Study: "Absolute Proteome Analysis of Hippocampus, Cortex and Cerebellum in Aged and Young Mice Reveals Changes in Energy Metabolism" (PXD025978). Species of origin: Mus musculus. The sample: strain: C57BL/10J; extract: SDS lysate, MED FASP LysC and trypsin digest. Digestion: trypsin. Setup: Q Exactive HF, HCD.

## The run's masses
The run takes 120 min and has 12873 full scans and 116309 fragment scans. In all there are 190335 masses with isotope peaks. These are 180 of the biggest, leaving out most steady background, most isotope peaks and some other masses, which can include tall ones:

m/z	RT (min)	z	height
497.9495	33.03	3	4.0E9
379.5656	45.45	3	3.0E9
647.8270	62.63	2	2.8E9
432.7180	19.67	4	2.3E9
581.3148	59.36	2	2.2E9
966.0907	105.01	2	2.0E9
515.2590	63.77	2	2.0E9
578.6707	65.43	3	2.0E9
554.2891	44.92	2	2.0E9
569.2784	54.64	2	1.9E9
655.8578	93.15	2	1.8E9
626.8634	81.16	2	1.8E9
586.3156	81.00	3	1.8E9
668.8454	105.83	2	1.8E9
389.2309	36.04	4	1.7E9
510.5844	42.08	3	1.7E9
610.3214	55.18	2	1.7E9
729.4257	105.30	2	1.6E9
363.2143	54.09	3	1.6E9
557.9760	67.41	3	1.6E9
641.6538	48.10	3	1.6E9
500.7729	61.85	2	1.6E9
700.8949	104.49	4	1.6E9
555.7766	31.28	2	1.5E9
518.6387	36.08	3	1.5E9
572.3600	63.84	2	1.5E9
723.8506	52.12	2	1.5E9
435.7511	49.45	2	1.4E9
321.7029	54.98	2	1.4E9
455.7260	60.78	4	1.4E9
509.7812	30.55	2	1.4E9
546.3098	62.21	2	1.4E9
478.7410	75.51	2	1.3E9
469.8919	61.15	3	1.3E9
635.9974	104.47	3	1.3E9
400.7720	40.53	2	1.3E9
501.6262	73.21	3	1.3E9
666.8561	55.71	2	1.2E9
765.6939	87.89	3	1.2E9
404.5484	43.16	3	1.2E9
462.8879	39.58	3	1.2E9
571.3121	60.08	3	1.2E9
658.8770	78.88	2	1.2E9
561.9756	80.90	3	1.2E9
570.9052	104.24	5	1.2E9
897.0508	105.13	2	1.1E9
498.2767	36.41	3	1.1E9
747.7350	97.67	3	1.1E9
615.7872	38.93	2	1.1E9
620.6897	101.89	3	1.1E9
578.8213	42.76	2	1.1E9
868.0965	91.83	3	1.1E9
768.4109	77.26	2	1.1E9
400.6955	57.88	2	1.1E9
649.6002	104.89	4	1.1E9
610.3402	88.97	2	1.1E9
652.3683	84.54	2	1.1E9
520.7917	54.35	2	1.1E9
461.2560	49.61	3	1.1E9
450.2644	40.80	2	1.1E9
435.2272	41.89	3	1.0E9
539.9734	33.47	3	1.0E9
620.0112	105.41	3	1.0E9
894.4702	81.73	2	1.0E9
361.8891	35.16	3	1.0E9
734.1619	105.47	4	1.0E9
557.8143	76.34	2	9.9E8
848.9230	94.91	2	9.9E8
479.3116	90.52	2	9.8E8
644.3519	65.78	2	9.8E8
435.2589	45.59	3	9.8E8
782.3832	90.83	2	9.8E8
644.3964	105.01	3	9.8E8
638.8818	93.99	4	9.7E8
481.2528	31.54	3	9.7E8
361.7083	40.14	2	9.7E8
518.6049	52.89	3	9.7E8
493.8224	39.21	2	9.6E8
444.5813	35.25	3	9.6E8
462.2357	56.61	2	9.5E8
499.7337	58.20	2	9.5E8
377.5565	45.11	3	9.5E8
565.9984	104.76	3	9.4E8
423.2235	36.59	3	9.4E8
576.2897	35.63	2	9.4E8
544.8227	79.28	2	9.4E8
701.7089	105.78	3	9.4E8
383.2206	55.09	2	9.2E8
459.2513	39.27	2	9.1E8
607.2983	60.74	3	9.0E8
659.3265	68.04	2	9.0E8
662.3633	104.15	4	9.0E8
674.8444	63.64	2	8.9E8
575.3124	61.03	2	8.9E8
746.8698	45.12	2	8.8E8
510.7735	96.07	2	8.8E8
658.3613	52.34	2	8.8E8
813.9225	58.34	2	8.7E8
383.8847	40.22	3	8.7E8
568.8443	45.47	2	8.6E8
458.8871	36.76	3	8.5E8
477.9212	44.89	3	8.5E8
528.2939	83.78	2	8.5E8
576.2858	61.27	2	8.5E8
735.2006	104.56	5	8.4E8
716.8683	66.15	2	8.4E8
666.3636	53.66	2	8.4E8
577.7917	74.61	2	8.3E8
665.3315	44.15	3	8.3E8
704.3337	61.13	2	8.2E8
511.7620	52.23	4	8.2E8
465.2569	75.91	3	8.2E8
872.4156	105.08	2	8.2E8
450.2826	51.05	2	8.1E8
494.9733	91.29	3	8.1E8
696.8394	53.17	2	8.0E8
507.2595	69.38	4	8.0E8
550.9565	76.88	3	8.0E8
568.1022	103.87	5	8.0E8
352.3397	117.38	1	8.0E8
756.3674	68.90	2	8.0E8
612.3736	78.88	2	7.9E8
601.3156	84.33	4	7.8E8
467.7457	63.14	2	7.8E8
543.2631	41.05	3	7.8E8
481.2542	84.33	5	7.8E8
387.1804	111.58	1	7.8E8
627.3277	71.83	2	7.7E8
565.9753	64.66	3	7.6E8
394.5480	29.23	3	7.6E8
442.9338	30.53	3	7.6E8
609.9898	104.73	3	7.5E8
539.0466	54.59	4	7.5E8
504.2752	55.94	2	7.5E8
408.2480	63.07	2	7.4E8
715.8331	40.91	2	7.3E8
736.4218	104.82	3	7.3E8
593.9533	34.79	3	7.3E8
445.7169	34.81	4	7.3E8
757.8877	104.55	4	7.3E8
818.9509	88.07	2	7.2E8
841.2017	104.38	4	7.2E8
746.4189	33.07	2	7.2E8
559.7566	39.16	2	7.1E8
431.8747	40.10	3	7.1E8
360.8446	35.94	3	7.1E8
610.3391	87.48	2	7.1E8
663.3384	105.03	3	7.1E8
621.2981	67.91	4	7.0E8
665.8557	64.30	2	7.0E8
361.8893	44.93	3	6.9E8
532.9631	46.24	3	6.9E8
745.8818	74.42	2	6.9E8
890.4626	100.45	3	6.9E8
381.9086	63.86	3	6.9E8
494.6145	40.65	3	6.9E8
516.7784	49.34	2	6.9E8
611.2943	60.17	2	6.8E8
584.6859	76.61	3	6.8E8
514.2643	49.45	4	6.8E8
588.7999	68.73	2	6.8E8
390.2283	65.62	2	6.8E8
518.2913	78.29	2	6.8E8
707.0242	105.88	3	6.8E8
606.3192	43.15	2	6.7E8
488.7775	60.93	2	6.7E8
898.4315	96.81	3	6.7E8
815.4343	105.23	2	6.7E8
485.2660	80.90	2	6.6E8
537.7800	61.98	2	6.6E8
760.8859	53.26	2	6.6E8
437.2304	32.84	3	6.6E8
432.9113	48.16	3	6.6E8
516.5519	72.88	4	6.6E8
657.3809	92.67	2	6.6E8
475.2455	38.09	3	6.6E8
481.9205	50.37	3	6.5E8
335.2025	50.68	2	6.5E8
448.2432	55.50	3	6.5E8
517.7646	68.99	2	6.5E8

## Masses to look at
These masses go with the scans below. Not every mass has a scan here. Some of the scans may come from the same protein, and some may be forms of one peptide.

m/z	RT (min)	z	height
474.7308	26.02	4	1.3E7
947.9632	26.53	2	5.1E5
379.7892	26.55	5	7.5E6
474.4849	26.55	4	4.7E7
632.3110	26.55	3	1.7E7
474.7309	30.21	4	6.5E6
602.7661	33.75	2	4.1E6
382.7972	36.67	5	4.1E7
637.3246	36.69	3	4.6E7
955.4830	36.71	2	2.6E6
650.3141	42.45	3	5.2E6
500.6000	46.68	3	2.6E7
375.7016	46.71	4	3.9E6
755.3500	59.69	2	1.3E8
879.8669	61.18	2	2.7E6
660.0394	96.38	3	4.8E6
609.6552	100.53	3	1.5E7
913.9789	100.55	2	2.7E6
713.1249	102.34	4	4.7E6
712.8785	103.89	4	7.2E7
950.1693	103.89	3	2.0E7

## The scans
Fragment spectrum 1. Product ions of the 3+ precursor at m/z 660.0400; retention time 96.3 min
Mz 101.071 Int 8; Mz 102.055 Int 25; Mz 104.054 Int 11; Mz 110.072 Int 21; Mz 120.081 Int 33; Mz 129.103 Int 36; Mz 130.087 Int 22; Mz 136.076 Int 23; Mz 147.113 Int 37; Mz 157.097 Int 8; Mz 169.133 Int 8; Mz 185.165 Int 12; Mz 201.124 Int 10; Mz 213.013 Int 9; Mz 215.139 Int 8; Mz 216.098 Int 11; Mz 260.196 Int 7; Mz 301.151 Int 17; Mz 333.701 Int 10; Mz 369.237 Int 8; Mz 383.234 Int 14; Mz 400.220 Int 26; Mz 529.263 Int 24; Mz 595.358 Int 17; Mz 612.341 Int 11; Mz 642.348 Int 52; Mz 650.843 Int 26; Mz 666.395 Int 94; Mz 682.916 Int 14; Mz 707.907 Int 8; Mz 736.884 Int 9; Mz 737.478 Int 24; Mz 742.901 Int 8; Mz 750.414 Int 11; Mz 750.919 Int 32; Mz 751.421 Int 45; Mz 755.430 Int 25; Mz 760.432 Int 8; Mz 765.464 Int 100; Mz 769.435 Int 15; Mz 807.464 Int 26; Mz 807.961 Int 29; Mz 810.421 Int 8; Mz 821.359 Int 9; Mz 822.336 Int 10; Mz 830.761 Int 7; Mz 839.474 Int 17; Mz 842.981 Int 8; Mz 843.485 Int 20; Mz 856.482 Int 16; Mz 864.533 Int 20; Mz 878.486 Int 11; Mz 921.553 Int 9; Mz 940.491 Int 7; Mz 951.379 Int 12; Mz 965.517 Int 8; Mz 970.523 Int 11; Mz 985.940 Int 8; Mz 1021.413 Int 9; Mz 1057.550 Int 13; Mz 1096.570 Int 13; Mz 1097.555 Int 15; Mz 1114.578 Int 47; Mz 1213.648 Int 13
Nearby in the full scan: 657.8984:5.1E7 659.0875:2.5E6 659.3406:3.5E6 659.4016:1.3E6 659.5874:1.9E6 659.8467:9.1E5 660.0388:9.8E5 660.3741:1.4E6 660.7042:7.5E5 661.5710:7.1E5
Fragment ions:
147.113	y(1) +K
301.151	y(3) +N(-nh3)G
400.220	y(4) +V
529.263	y(5) +E
642.348	y(6) +I
755.430	y(7) +I
856.482	y(8) +T
970.523	y(9) +N
1057.550	y(10) +S
1114.578	y(11) +G
1213.648	y(12) +V
595.358	b(5)
666.395	b(6) +A
333.701	b(6) 2+
765.464	b(7) +V
383.234	b(7) 2+
864.533	b(8) +V
921.553	b(9) +G
612.341	b(12) 2+ +SNT
839.474	b(16) 2+
129.103	y(1)-H2O
130.087	y(1)-NH3
1096.570	y(11)-H2O
1097.555	y(11)-NH3
157.097	int. VG
215.139	int. TI
216.098	int. NT
102.055	immonium E
Best candidate: DRLPLAVVGSNTIIEVN(-nh3)GK (more likely than not)
Source protein: Septin-7 (Septin7, O55131), if the peptide is right

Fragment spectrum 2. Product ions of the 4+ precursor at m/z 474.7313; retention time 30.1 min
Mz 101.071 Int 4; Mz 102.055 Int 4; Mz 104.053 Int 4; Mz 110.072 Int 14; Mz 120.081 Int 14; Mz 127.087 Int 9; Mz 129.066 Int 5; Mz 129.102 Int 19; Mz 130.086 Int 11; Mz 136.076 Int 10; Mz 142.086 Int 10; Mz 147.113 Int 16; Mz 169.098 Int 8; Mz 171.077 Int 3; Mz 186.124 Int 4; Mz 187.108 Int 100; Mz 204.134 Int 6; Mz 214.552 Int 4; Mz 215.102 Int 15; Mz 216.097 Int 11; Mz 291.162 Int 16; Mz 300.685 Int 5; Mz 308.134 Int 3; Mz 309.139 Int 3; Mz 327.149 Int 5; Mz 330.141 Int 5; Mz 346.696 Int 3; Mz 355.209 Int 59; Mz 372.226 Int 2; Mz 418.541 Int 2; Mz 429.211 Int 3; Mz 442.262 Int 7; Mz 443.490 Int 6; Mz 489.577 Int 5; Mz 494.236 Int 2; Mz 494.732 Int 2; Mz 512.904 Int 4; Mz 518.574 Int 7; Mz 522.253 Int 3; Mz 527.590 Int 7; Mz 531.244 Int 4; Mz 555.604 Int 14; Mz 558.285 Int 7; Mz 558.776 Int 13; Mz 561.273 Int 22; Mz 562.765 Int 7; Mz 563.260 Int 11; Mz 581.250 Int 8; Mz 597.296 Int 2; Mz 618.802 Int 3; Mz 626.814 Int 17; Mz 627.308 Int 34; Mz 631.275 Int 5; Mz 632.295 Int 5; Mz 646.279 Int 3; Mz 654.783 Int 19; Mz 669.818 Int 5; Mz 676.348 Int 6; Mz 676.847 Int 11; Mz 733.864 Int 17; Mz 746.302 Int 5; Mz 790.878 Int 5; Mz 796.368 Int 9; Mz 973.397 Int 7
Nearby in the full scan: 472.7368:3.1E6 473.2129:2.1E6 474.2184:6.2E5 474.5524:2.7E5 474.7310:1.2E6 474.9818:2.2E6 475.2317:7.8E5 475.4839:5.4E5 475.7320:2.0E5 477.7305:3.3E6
Fragment ions:
147.113	y(1) +K
355.209	y(5) 2+
558.776	y(8) 2+ +YEN(deam)
627.308	y(9) 2+ +H
418.541	y(9) 3+
676.847	y(10) 2+ +V
733.864	y(11) 2+ +N
489.577	y(11) 3+
790.878	y(12) 2+ +N
527.590	y(12) 3+
561.273	y(13) 3+ +T
215.102	b(2) +DV
129.102	y(1)-H2O
130.086	y(1)-NH3
346.696	y(5)-NH3 2+
187.108	a(2)
216.097	int. TN
330.141	int. TNN
429.211	int. VTNN
102.055	immonium E
110.072	immonium H
136.076	immonium Y
Best candidate: DVTNNVHYEN(deam)YRSRK (more likely than not) or DVTNN(deam)VHYENYRSRK (less likely)
The peaks do not settle the modification site.
Source protein: Septin-7 (Septin7, O55131)

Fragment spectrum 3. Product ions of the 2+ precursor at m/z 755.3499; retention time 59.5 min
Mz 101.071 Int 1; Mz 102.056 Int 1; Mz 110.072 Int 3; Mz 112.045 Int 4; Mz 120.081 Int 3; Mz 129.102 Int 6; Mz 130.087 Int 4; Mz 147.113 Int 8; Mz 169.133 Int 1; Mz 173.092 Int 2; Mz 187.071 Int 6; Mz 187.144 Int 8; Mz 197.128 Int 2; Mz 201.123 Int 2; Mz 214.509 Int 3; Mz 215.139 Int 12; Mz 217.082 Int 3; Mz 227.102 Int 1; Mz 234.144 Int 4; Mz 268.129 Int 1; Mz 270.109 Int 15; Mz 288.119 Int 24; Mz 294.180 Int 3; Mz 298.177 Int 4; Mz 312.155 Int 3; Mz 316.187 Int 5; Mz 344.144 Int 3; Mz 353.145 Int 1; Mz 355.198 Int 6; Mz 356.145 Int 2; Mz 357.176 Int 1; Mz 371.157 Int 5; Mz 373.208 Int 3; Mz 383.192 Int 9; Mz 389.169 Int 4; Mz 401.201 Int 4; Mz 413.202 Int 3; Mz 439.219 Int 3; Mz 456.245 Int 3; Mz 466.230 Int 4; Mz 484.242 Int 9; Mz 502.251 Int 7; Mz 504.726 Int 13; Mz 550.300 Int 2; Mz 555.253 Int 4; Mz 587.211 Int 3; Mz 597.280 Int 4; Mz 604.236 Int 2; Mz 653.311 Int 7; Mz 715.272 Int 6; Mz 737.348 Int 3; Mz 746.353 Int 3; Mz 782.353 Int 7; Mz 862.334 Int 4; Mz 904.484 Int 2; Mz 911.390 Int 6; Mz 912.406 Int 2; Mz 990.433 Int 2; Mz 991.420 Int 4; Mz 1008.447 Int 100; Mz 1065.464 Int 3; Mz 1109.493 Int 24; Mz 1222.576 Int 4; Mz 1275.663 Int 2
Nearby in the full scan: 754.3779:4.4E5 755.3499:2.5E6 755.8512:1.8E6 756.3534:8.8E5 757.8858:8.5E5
Fragment ions:
147.113	y(1) +K
294.180	y(2) +F
550.300	y(4) +QQ
653.311	y(5) +C
782.353	y(6) +E
911.390	y(7) +E
1008.447	y(8) +P
504.726	y(8) 2+
1109.493	y(9) +T
555.253	y(9) 2+
1222.576	y(10) +L
187.071	b(2) +AD
288.119	b(3) +T
401.201	b(4) +L
502.251	b(5) +T
129.102	y(1)-H2O
130.087	y(1)-NH3
990.433	y(8)-H2O
991.420	y(8)-NH3
270.109	b(3)-H2O
383.192	b(4)-H2O
484.242	b(5)-H2O
373.208	a(4)
187.144	int. TL-CO
197.128	int. TL-H2O
215.139	int. TL
217.082	int. DT
227.102	int. PE
298.177	int. TLT-H2O
316.187	int. TLT
356.145	int. PEE
587.211	int. PEECQ
715.272	int. PEECQQ
101.071	immonium Q
102.056	immonium E
120.081	immonium F
Best candidate: ADTLTPEECQQFK (almost certain)
Source protein: Septin-7 (Septin7, O55131)

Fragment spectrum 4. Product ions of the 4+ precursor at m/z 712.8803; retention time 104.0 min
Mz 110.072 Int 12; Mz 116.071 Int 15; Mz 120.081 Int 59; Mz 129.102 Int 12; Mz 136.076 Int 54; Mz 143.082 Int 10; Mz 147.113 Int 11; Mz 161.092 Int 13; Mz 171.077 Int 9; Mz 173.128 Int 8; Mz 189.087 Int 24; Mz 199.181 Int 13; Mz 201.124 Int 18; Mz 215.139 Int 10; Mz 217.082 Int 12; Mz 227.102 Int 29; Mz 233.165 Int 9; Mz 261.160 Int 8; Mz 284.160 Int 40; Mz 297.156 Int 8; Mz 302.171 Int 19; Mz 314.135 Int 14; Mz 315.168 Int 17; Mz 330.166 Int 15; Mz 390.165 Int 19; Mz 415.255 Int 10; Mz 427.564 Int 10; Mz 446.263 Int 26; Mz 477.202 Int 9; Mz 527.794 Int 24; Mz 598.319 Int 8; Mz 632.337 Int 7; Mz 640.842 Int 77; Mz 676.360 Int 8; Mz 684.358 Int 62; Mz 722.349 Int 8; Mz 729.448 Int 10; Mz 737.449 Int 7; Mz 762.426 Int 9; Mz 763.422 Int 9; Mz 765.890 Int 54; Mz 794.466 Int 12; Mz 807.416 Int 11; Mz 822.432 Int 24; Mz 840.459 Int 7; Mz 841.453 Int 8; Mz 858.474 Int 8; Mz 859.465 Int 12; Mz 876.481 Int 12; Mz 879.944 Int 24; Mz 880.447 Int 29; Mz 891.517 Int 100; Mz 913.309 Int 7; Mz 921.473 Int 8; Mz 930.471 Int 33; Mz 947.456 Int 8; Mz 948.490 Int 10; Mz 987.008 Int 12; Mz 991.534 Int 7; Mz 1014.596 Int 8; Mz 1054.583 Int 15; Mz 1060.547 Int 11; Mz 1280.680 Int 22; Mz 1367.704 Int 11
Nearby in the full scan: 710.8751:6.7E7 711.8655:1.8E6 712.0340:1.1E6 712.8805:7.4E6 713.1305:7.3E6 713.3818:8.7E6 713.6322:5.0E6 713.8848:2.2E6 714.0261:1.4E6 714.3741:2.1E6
Fragment ions:
147.113	y(1) +K
737.449	y(6)
794.466	y(7) +G
891.517	y(8) +P
446.263	y(8) 2+
1054.583	y(9) +Y
527.794	y(9) 2+
1280.680	y(11) +PE
640.842	y(11) 2+
427.564	y(11) 3+
1367.704	y(12) +S
684.358	y(12) 2+
765.890	y(13) 2+ +Y
822.432	y(14) 2+ +L
879.944	y(15) 2+ +D
930.471	y(16) 2+ +T
987.008	y(17) 2+ +L
1060.547	y(18) 2+ +F
189.087	b(2) +ST
302.171	b(3) +L
415.255	b(4) +I
876.481	b(8)
129.102	y(1)-H2O
921.473	y(16)-H2O 2+
171.077	b(2)-H2O
284.160	b(3)-H2O
598.319	b(6)-H2O
858.474	b(8)-H2O
859.465	b(8)-NH3
161.092	a(2)
173.128	int. SL-CO
201.124	int. SL
215.139	int. TL
217.082	int. TD
227.102	int. PE
233.165	int. LF-CO
261.160	int. LF
297.156	int. INS-H2O
314.135	int. SPE
315.168	int. INS
330.166	int. LTD
390.165	int. PEY
477.202	int. YSPE
110.072	immonium H
120.081	immonium F
136.076	immonium Y
880.447	y(15) 2+ isotope
Best candidate: STLINSLFLTDLYSPEYPGPSHRIK (almost certain)
Source protein: Septin-7 (Septin7, O55131)

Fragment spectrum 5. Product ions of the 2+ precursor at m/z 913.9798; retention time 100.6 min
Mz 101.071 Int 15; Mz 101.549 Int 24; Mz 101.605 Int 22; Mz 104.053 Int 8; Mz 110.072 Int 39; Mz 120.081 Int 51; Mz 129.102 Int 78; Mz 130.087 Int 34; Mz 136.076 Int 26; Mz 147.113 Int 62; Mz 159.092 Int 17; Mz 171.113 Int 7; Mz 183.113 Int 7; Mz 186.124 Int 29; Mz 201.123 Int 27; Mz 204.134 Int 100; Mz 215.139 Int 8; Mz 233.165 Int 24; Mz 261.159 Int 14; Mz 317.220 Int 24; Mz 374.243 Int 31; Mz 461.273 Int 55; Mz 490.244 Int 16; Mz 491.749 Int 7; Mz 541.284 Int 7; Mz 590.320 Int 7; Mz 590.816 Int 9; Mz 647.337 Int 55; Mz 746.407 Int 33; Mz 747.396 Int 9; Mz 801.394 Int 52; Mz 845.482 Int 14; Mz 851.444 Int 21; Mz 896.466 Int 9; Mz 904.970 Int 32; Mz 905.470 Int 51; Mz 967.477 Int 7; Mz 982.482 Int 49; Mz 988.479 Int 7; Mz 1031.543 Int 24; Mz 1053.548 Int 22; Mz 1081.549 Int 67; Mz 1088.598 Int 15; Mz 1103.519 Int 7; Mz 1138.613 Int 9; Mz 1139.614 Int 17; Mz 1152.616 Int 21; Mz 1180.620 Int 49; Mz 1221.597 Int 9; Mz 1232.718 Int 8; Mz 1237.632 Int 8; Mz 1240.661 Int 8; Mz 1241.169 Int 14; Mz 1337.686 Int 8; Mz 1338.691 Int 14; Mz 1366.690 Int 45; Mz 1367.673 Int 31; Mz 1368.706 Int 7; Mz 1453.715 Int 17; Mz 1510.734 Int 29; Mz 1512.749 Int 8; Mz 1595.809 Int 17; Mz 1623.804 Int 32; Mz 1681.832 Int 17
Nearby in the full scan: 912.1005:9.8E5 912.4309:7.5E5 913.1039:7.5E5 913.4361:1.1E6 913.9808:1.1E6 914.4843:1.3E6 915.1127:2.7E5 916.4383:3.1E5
Fragment ions:
147.113	y(1) +K
204.134	y(2) +G
317.220	y(3) +L
374.243	y(4) +G
461.273	y(5) +S
590.320	y(6) +E
647.337	y(7) +G
746.407	y(8) +V
845.482	y(9) +V
490.244	b(4)
851.444	b(7) +FTL
982.482	b(8) +M
491.749	b(8) 2+
1081.549	b(9) +V
541.284	b(9) 2+
1180.620	b(10) +V
590.816	b(10) 2+
1237.632	b(11) +G
1366.690	b(12) +E
1453.715	b(13) +S
1510.734	b(14) +G
1623.804	b(15) +L
129.102	y(1)-H2O
130.087	y(1)-NH3
186.124	y(2)-H2O
1595.809	y(15)-H2O
1338.691	a(12)
904.970	precursor-H2O 2+
905.470	precursor-NH3 2+
171.113	int. GL
215.139	int. TL
104.053	immonium M
120.081	immonium F
Best candidate: RGFEFTLMVVGESGLGK (almost certain)
Source protein: Septin-7 (Septin7, O55131)

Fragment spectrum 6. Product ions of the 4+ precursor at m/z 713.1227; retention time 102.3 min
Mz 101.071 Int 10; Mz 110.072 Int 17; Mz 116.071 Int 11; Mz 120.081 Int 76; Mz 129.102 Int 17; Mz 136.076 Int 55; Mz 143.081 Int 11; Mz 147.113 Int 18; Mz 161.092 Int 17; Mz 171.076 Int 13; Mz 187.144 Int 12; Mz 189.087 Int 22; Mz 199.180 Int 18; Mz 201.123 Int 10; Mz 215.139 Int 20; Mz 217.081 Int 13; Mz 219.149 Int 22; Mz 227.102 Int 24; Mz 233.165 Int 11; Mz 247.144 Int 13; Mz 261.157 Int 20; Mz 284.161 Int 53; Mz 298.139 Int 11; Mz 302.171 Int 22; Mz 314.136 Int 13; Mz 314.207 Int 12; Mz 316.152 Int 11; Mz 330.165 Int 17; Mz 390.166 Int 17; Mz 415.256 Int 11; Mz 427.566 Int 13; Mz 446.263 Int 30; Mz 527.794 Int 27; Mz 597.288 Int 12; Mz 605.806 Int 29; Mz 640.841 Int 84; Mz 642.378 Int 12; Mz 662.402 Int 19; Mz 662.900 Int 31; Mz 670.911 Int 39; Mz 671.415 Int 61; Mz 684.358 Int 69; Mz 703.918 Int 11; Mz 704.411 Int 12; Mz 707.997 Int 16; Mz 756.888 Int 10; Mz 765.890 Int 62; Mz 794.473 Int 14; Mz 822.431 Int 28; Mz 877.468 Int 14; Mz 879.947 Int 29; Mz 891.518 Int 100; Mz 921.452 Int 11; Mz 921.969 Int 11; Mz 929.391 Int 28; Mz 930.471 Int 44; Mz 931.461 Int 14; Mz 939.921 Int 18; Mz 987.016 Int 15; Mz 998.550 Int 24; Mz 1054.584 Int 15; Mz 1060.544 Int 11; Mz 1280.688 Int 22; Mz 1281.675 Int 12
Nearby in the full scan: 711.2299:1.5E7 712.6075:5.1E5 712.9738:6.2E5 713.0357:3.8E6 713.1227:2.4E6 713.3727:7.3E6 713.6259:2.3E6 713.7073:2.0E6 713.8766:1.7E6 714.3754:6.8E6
Against scan 4, this peptide measures about 0.97 Da heavier. Shared peaks include that scan's y(11) 3+, y(12) 2+, y(13) 2+, y(14) 2+, y(15) 2+, y(16) 2+, y(17) 2+ and y(18) 2+. Moved by the same mass: that scan's b(8) to 877.468.
Fragment ions:
147.113	y(1) +K
794.473	y(7)
891.518	y(8) +P
446.263	y(8) 2+
1054.584	y(9) +Y
527.794	y(9) 2+
1280.688	y(11) +PE
640.841	y(11) 2+
427.566	y(11) 3+
684.358	y(12) 2+ +S
765.890	y(13) 2+ +Y
822.431	y(14) 2+ +L
879.947	y(15) 2+ +D
930.471	y(16) 2+ +T
987.016	y(17) 2+ +L
1060.544	y(18) 2+ +F
189.087	b(2) +ST
302.171	b(3) +L
415.256	b(4) +I
877.468	b(8)
129.102	y(1)-H2O
756.888	y(13)-H2O 2+
171.076	b(2)-H2O
284.161	b(3)-H2O
161.092	a(2)
187.144	int. TL-CO
201.123	int. SL
215.139	int. TL
217.081	int. TD
227.102	int. PE
298.139	int. IN(deam)S-H2O
314.136	int. SPE
316.152	int. IN(deam)S
330.165	int. LTD
390.166	int. PEY
110.072	immonium H
120.081	immonium F
136.076	immonium Y
Best candidate: STLIN(deam)SLFLTDLYSPEYPGPSHRIK (highly likely)
Source protein: Septin-7 (Septin7, O55131)

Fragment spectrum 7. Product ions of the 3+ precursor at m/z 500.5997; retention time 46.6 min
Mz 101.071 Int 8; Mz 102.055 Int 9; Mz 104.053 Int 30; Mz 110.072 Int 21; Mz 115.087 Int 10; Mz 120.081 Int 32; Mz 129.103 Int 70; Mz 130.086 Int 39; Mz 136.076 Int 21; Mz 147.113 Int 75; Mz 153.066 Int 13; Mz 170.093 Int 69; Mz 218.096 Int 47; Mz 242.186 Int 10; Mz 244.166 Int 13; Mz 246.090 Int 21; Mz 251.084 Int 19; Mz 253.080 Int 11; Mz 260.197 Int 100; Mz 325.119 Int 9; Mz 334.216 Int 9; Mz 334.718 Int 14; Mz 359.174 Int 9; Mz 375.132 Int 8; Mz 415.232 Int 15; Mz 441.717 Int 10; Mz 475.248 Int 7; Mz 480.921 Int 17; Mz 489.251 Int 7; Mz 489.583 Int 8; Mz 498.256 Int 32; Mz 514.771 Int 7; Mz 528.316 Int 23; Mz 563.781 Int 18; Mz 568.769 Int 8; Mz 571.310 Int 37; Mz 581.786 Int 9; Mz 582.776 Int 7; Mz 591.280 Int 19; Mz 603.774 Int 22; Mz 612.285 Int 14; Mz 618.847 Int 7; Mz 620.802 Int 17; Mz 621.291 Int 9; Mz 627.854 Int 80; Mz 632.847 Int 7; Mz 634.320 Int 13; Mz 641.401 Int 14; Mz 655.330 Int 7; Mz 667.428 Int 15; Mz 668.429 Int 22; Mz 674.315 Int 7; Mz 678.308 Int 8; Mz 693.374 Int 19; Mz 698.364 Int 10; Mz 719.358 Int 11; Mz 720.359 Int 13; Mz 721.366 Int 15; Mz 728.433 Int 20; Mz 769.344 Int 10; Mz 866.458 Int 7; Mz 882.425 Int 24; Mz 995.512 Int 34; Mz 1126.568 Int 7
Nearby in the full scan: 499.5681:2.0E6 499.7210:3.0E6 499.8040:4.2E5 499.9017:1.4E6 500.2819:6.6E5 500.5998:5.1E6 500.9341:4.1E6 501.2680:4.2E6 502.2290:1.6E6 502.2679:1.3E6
Fragment ions:
147.113	y(1) +K
260.197	y(2) +L
634.320	y(5) +MQD
514.771	y(8) 2+ +RTH
571.310	y(9) 2+ +I
627.854	y(10) 2+ +L
693.374	y(11) 2+ +M
246.090	b(2) +NM
359.174	b(3) +L
866.458	b(7)
620.802	b(10) 2+ +MQD
129.103	y(1)-H2O
130.086	y(1)-NH3
242.186	y(2)-H2O
618.847	y(10)-H2O 2+
612.285	b(10)-NH3 2+
218.096	a(2)
375.132	int. MQD
101.071	immonium Q
104.053	immonium M
110.072	immonium H
Best candidate: NMLIRTHMQDLK (almost certain)
Source protein: Septin-7 (Septin7, O55131)
Apparently also in the isolation window: DGTSLLGNPK [z=2] - y(2) 244.166, y(4) 415.232, y(5) 528.316, y(6) 641.401, y(7) 728.433

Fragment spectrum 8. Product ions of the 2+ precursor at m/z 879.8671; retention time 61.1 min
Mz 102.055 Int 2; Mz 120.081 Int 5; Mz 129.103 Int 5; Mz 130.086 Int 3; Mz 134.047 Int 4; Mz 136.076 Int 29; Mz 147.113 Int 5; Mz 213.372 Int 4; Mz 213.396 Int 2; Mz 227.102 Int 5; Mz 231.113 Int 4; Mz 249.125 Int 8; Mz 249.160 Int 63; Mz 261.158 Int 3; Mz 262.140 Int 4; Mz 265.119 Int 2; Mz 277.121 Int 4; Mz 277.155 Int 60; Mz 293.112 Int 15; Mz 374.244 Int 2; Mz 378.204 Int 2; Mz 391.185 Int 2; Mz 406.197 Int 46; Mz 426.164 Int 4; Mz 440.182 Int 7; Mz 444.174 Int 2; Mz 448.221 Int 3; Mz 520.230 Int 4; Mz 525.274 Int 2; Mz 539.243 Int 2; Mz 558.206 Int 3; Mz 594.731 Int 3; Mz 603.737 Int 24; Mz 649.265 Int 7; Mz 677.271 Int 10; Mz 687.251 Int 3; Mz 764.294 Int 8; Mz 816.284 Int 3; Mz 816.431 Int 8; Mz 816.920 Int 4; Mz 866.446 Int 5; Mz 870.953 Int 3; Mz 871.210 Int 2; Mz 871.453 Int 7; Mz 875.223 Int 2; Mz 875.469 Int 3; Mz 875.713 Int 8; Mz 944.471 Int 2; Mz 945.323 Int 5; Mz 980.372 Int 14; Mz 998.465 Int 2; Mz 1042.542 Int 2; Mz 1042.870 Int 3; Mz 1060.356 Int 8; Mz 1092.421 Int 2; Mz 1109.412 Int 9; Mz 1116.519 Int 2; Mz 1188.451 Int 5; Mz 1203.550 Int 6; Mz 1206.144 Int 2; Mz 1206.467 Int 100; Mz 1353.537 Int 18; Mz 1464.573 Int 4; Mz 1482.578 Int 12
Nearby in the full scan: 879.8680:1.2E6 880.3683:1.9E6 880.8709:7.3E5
Fragment ions:
147.113	y(1) +K
262.140	y(2) +N(deam)
391.185	y(3) +E
520.230	y(4) +E
649.265	y(5) +E
764.294	y(6) +D
980.372	y(8) +TD
1109.412	y(9) +E
1206.467	y(10) +P
603.737	y(10) 2+
1353.537	y(11) +F
677.271	y(11) 2+
1482.578	y(12) +E
277.155	b(2) +IY
406.197	b(3) +E
129.103	y(1)-H2O
130.086	y(1)-NH3
1188.451	y(10)-H2O
594.731	y(10)-H2O 2+
1464.573	y(12)-H2O
249.160	a(2)
378.204	a(3)
227.102	int. PE
249.125	int. EF-CO
265.119	int. YE-CO
277.121	int. EF
293.112	int. YE
440.182	int. YEF
558.206	int. PETDD
687.251	int. PETDDE
102.055	immonium E
120.081	immonium F
136.076	immonium Y
Best candidate: IYEFPETDDEEEN(deam)K (almost certain)
Source protein: Septin-7 (Septin7, O55131)

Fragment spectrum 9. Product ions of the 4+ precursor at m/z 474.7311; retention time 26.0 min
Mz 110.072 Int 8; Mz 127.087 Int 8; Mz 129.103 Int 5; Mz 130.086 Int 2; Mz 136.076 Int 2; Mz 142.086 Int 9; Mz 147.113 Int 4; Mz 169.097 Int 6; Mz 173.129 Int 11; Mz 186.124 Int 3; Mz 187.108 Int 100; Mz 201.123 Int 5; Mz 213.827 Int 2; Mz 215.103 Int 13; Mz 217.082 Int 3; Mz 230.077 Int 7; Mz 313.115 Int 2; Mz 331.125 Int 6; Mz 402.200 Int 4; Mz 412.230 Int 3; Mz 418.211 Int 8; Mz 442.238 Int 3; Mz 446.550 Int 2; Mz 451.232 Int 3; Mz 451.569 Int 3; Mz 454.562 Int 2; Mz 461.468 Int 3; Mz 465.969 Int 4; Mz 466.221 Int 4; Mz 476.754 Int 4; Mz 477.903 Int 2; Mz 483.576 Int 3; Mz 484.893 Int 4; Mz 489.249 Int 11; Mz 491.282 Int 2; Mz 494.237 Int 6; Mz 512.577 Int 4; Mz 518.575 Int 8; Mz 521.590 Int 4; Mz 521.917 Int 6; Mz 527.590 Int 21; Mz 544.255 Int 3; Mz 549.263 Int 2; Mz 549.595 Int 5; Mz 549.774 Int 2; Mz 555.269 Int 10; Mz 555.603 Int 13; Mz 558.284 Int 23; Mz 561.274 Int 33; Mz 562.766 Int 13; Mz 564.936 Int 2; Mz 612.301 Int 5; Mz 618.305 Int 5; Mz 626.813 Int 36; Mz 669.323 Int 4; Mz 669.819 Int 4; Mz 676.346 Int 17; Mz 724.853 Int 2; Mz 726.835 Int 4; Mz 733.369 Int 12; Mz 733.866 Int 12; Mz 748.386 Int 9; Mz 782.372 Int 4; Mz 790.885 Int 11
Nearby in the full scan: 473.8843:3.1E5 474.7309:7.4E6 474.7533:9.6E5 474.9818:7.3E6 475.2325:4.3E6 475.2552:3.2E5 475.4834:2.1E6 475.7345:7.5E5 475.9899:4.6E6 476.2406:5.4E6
Fragment ions:
147.113	y(1) +K
412.230	y(6) 2+
476.754	y(7) 2+ +E
558.284	y(8) 2+ +Y
626.813	y(9) 2+ +H
418.211	y(9) 3+
676.346	y(10) 2+ +V
451.232	y(10) 3+
733.369	y(11) 2+ +N
489.249	y(11) 3+
790.885	y(12) 2+ +N(deam)
527.590	y(12) 3+
561.274	y(13) 3+ +T
215.103	b(2) +DV
129.103	y(1)-H2O
130.086	y(1)-NH3
549.774	y(8)-NH3 2+
618.305	y(9)-NH3 2+
724.853	y(11)-NH3 2+
782.372	y(12)-NH3 2+
187.108	a(2)
173.129	int. VT-CO
201.123	int. VT
217.082	int. TN(deam)
230.077	int. N(deam)N
313.115	int. TN(deam)N-H2O
331.125	int. TN(deam)N
110.072	immonium H
136.076	immonium Y
451.569	y(10) 3+ isotope
733.866	y(11) 2+ isotope
Best candidate: DVTN(deam)NVHYENYRSRK (more likely than not) or DVTNN(deam)VHYENYRSRK (less likely)
The peaks do not settle the modification site.
Source protein: Septin-7 (Septin7, O55131)

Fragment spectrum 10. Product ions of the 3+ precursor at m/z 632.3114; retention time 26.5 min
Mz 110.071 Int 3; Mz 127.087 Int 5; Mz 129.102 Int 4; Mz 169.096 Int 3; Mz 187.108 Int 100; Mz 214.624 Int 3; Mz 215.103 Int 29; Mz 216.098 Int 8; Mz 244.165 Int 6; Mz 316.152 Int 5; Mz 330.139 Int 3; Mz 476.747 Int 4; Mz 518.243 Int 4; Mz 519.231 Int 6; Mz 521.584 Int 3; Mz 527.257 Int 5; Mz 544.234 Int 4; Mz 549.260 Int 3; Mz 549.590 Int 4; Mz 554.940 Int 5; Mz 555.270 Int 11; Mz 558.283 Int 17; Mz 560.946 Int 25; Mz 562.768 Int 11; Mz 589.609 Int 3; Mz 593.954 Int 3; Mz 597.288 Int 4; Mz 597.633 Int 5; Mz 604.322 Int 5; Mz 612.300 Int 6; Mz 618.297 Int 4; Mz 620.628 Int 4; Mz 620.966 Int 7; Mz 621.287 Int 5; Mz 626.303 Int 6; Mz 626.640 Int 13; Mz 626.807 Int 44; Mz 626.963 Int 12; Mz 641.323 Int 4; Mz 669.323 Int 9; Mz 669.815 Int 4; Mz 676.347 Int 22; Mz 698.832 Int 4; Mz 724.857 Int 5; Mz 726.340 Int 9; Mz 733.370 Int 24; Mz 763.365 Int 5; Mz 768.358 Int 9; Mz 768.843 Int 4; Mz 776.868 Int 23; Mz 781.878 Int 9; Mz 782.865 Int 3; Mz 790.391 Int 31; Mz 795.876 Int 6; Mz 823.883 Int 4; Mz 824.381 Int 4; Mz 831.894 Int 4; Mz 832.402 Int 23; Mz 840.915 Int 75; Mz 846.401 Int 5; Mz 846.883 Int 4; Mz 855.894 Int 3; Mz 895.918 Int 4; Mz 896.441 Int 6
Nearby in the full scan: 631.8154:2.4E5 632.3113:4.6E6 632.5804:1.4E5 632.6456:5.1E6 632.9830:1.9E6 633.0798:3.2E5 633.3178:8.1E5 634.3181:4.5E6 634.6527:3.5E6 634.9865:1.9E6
Fragment ions:
476.747	y(7) 2+
558.283	y(8) 2+ +Y
626.807	y(9) 2+ +H
676.347	y(10) 2+ +V
733.370	y(11) 2+ +N
790.391	y(12) 2+ +N
840.915	y(13) 2+ +T
560.946	y(13) 3+
215.103	b(2) +DV
316.152	b(3) +T
544.234	b(5) +NN
129.102	y(1)-H2O
618.297	y(9)-NH3 2+
724.857	y(11)-NH3 2+
781.878	y(12)-NH3 2+
832.402	y(13)-NH3 2+
187.108	a(2)
626.303	precursor-H2O 3+
626.640	precursor-NH3 3+
216.098	int. TN
330.139	int. TNN
110.071	immonium H
Best candidate: DVTNNVHYENYRSRK (almost certain)
Source protein: Septin-7 (Septin7, O55131)

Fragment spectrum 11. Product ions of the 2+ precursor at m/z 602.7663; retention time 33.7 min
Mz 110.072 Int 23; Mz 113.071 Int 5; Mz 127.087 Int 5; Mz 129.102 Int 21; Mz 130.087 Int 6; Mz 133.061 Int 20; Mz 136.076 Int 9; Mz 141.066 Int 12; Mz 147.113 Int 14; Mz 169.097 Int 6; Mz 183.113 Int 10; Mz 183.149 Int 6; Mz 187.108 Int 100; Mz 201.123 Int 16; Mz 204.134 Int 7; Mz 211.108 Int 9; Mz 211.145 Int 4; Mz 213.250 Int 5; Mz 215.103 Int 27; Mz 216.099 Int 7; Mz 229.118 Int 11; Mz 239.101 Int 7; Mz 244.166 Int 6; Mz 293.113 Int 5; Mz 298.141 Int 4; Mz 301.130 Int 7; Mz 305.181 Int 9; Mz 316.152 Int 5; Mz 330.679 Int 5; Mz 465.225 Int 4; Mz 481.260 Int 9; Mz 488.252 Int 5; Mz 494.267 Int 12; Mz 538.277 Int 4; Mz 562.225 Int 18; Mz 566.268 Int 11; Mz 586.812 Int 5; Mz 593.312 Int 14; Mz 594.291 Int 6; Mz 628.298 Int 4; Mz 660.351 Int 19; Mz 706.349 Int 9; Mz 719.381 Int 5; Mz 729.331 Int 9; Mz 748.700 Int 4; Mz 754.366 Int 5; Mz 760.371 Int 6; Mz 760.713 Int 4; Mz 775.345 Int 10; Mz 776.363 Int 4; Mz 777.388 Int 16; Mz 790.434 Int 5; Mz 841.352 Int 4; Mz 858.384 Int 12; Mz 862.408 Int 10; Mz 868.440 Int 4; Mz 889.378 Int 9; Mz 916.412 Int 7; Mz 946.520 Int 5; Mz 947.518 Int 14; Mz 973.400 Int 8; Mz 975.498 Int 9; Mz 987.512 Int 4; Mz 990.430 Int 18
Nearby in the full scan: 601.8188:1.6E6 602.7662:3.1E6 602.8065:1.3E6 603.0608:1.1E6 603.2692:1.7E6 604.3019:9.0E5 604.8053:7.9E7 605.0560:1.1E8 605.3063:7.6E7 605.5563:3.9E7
Fragment ions:
133.061	y(1) +N
562.225	y(4) +HYE
775.345	y(6) +NV
889.378	y(7) +N
990.430	y(8) +T
215.103	b(2) +DV
316.152	b(3) +T
973.400	y(8)-NH3
298.141	b(3)-H2O
187.108	a(2)
110.072	immonium H
136.076	immonium Y
Best candidate: DVTNNVHYEN (almost certain)
Source protein: Septin-7 (Septin7, O55131)

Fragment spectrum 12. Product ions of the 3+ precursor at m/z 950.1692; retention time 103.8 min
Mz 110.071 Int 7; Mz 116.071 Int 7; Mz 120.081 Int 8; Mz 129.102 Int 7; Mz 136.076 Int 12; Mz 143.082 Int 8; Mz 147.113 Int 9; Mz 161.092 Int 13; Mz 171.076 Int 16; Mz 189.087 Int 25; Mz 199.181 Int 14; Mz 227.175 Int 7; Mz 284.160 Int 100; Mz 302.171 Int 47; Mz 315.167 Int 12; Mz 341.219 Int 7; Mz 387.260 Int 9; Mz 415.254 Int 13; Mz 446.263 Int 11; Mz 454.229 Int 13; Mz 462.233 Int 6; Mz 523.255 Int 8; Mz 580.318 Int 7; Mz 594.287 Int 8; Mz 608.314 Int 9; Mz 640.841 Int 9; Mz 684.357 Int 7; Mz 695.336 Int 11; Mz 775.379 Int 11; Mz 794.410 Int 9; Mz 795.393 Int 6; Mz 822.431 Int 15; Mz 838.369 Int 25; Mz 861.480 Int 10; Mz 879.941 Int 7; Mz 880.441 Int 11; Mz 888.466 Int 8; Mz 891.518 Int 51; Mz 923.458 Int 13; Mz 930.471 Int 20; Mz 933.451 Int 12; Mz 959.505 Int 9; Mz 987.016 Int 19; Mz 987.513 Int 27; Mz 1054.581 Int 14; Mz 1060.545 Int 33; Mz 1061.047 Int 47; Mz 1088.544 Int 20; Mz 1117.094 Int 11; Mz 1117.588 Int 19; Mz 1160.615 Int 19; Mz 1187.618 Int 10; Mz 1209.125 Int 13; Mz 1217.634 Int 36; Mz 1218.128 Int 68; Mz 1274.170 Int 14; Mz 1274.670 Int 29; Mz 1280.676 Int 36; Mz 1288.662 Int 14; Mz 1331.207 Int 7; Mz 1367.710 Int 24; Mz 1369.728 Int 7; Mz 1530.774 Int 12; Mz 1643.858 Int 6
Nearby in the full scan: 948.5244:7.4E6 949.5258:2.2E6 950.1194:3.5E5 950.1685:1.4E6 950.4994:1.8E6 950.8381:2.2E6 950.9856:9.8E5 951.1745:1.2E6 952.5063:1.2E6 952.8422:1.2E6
Same neutral mass as scan 4, in a different charge state and at about the same time. The peaks in common include scan 4's y(11) 2+, y(12), y(12) 2+, y(14) 2+, y(15) 2+, y(16) 2+, y(17) 2+ and y(18) 2+.
Fragment ions:
147.113	y(1) +K
891.518	y(8)
446.263	y(8) 2+
1054.581	y(9) +Y
1280.676	y(11) +PE
640.841	y(11) 2+
1367.710	y(12) +S
684.357	y(12) 2+
1530.774	y(13) +Y
1643.858	y(14) +L
822.431	y(14) 2+
879.941	y(15) 2+ +D
930.471	y(16) 2+ +T
987.016	y(17) 2+ +L
1060.545	y(18) 2+ +F
1117.094	y(19) 2+ +L
1160.615	y(20) 2+ +S
1217.634	y(21) 2+ +N
1274.170	y(22) 2+ +I
189.087	b(2) +ST
302.171	b(3) +L
415.254	b(4) +I
129.102	y(1)-H2O
171.076	b(2)-H2O
284.160	b(3)-H2O
161.092	a(2)
387.260	a(4)
199.181	int. LI-CO
227.175	int. LI
315.167	int. INS
341.219	int. LIN
462.233	int. NSLF
110.071	immonium H
120.081	immonium F
136.076	immonium Y
880.441	y(15) 2+ isotope
987.513	y(17) 2+ isotope
1061.047	y(18) 2+ isotope
1117.588	y(19) 2+ isotope
1218.128	y(21) 2+ isotope
1274.670	y(22) 2+ isotope
Best candidate: STLINSLFLTDLYSPEYPGPSHRIK (almost certain)
Source protein: Septin-7 (Septin7, O55131)

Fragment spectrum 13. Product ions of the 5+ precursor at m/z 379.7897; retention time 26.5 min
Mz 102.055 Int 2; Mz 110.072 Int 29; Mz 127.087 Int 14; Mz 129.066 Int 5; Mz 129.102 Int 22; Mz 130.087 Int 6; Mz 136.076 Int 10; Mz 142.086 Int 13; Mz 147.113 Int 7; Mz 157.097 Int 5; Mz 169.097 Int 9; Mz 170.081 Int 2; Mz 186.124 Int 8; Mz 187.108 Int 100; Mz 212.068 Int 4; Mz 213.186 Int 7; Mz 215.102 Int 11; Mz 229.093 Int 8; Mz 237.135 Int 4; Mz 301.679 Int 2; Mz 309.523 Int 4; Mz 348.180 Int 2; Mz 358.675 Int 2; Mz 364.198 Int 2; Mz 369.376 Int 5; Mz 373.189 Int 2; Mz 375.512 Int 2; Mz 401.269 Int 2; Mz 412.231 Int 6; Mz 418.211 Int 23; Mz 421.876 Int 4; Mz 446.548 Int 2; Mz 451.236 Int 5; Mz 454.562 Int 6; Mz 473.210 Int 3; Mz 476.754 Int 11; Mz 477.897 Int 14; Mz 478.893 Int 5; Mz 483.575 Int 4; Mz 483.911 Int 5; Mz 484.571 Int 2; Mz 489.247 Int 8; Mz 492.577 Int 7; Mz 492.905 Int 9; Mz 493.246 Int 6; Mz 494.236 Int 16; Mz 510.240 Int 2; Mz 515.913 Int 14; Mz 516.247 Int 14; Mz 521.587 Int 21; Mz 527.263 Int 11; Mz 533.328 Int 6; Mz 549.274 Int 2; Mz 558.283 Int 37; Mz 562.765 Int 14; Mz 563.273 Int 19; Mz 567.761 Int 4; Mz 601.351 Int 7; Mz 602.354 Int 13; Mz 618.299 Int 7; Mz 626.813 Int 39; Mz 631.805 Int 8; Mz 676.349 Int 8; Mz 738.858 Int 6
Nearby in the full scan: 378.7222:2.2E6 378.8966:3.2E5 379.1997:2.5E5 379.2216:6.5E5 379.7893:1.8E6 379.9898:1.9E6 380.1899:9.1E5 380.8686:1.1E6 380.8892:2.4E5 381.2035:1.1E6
The same neutral mass as scan 10, in a different charge state and at about the same time. The peaks in common include scan 10's b(2), y(7) 2+, y(8) 2+, y(9) 2+ and y(10) 2+.
Fragment ions:
147.113	y(1) +K
412.231	y(6) 2+
476.754	y(7) 2+ +E
558.283	y(8) 2+ +Y
626.813	y(9) 2+ +H
418.211	y(9) 3+
676.349	y(10) 2+ +V
451.236	y(10) 3+
489.247	y(11) 3+ +N
527.263	y(12) 3+ +N
215.102	b(2) +DV
129.102	y(1)-H2O
130.087	y(1)-NH3
549.274	y(8)-H2O 2+
618.299	y(9)-NH3 2+
187.108	a(2)
229.093	int. NN
237.135	int. VH
102.055	immonium E
110.072	immonium H
136.076	immonium Y
Best candidate: DVTNNVHYENYRSRK (almost certain)
Source protein: Septin-7 (Septin7, O55131)

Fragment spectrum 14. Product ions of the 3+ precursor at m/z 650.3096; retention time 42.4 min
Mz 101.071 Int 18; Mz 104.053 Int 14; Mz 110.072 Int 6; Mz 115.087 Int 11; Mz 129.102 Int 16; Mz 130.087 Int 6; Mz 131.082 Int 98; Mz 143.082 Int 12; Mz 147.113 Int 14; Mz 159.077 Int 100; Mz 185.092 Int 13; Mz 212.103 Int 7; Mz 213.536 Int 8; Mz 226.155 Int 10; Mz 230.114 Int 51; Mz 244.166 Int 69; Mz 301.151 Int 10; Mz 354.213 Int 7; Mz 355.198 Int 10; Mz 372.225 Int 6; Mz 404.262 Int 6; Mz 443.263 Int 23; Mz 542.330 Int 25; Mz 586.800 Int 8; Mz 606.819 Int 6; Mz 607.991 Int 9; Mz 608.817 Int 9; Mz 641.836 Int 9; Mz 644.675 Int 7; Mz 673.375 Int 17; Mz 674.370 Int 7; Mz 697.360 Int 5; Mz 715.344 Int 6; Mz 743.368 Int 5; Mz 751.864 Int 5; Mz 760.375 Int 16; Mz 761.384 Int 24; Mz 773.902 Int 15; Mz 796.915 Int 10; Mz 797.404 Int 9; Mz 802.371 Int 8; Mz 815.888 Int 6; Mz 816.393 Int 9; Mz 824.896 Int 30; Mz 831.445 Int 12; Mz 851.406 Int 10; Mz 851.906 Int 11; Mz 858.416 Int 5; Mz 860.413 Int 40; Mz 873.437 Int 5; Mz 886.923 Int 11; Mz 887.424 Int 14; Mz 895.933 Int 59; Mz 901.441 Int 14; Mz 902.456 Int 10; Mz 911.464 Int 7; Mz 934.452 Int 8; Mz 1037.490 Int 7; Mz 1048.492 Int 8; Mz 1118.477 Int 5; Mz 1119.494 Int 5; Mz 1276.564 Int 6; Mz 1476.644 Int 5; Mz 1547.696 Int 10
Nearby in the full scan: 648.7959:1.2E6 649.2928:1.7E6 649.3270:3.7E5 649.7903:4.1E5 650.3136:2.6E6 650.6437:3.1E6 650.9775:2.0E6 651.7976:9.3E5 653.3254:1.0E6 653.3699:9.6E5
Fragment ions:
147.113	y(1) +K
244.166	y(2) +P
372.225	y(3) +Q
443.263	y(4) +A
542.330	y(5) +V
673.375	y(6) +M
831.445	y(8) +GT
934.452	y(9) +C
1048.492	y(10) +N
760.375	y(14) 2+
824.896	y(15) 2+ +E
860.413	y(16) 2+ +A
895.933	y(17) 2+ +A
159.077	b(2) +SA
230.114	b(3) +A
301.151	b(4) +A
715.344	b(7) +EER
802.371	b(8) +S
901.441	b(9) +V
1276.564	b(13)
129.102	y(1)-H2O
130.087	y(1)-NH3
226.155	y(2)-H2O
354.213	y(3)-H2O
355.198	y(3)-NH3
751.864	y(14)-NH3 2+
815.888	y(15)-H2O 2+
851.406	y(16)-H2O 2+
851.906	y(16)-NH3 2+
886.923	y(17)-H2O 2+
887.424	y(17)-NH3 2+
212.103	b(3)-H2O
131.082	a(2)
115.087	int. AA-CO
143.082	int. AA
101.071	immonium Q
104.053	immonium M
816.393	y(15)-H2O 2+ isotope
Best candidate: SAAAEERSVNCGTMVAQPK (highly likely)
Source protein: a variant or close relative of Septin-7 (Septin7, O55131)

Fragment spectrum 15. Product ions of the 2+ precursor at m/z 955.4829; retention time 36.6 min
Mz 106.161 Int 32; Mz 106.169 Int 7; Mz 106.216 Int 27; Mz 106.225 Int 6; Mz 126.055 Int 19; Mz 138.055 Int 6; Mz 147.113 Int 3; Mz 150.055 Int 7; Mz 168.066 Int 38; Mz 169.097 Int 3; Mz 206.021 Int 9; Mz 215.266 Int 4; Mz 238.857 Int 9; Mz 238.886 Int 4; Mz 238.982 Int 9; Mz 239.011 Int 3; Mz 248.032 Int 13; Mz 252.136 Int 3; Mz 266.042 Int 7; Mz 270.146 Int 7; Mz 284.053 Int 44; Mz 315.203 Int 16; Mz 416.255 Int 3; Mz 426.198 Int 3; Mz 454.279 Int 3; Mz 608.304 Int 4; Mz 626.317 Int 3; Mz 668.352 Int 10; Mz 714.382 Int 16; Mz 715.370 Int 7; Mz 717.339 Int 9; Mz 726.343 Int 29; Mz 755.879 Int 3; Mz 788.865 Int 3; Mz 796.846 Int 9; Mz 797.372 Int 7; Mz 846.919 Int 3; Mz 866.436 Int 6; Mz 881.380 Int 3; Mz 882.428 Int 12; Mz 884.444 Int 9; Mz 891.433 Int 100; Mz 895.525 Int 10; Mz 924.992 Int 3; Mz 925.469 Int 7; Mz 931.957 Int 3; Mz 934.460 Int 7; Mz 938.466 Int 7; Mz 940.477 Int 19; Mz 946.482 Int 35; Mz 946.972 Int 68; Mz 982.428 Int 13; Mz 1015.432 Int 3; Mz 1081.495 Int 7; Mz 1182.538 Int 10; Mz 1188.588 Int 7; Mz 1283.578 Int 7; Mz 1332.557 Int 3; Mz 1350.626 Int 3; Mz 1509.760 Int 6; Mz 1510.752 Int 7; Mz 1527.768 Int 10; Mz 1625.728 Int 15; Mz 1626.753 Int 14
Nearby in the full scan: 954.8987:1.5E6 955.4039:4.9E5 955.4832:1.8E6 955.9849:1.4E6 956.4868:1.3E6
Fragment ions:
147.113	y(1) +K
454.279	y(4) +HVA
895.525	y(7) +RRE
1015.432	b(9)
797.372	b(13) 2+
846.919	b(14) 2+ +V
882.428	b(15) 2+ +A
788.865	b(13)-NH3 2+
946.482	precursor-H2O 2+
946.972	precursor-NH3 2+
Best candidate: SPLAQMEEERREHVAK (highly likely)
Source protein: Septin-7 (Septin7, O55131)

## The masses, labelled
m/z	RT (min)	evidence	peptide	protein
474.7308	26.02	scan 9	DVTN(deam)NVHYENYRSRK (site uncertain)	Septin7
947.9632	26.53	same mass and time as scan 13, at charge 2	DVTNNVHYENYRSRK	Septin7
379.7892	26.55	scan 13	DVTNNVHYENYRSRK	Septin7
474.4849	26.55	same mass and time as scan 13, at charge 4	DVTNNVHYENYRSRK	Septin7
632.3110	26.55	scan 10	DVTNNVHYENYRSRK	Septin7
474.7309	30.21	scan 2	DVTNNVHYEN(deam)YRSRK (site uncertain)	Septin7
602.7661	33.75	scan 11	DVTNNVHYEN	Septin7
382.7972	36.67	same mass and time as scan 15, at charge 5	SPLAQMEEERREHVAK	Septin7
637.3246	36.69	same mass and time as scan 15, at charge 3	SPLAQMEEERREHVAK	Septin7
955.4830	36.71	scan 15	SPLAQMEEERREHVAK	Septin7
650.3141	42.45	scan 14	SAAAEERSVNCGTMVAQPK	a variant or close relative of Septin7
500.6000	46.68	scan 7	NMLIRTHMQDLK	Septin7
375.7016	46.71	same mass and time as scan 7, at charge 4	NMLIRTHMQDLK	Septin7
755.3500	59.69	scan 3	ADTLTPEECQQFK	Septin7
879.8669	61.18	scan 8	IYEFPETDDEEEN(deam)K	Septin7
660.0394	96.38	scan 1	DRLPLAVVGSNTIIEVN(-nh3)GK (uncertain)	Septin7, if the peptide is right
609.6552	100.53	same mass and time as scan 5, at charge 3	RGFEFTLMVVGESGLGK	Septin7
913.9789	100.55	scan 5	RGFEFTLMVVGESGLGK	Septin7
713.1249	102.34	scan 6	STLIN(deam)SLFLTDLYSPEYPGPSHRIK	Septin7
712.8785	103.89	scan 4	STLINSLFLTDLYSPEYPGPSHRIK	Septin7
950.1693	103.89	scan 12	STLINSLFLTDLYSPEYPGPSHRIK	Septin7

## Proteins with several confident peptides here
- Scans 2, 3, 4, 5, 6, 7, 8, 9, 10, 11, 12, 13, 14 and 15: 9 peptides of Septin-7 (Septin7, O55131) or of its close relatives. Scan 1 may belong here too.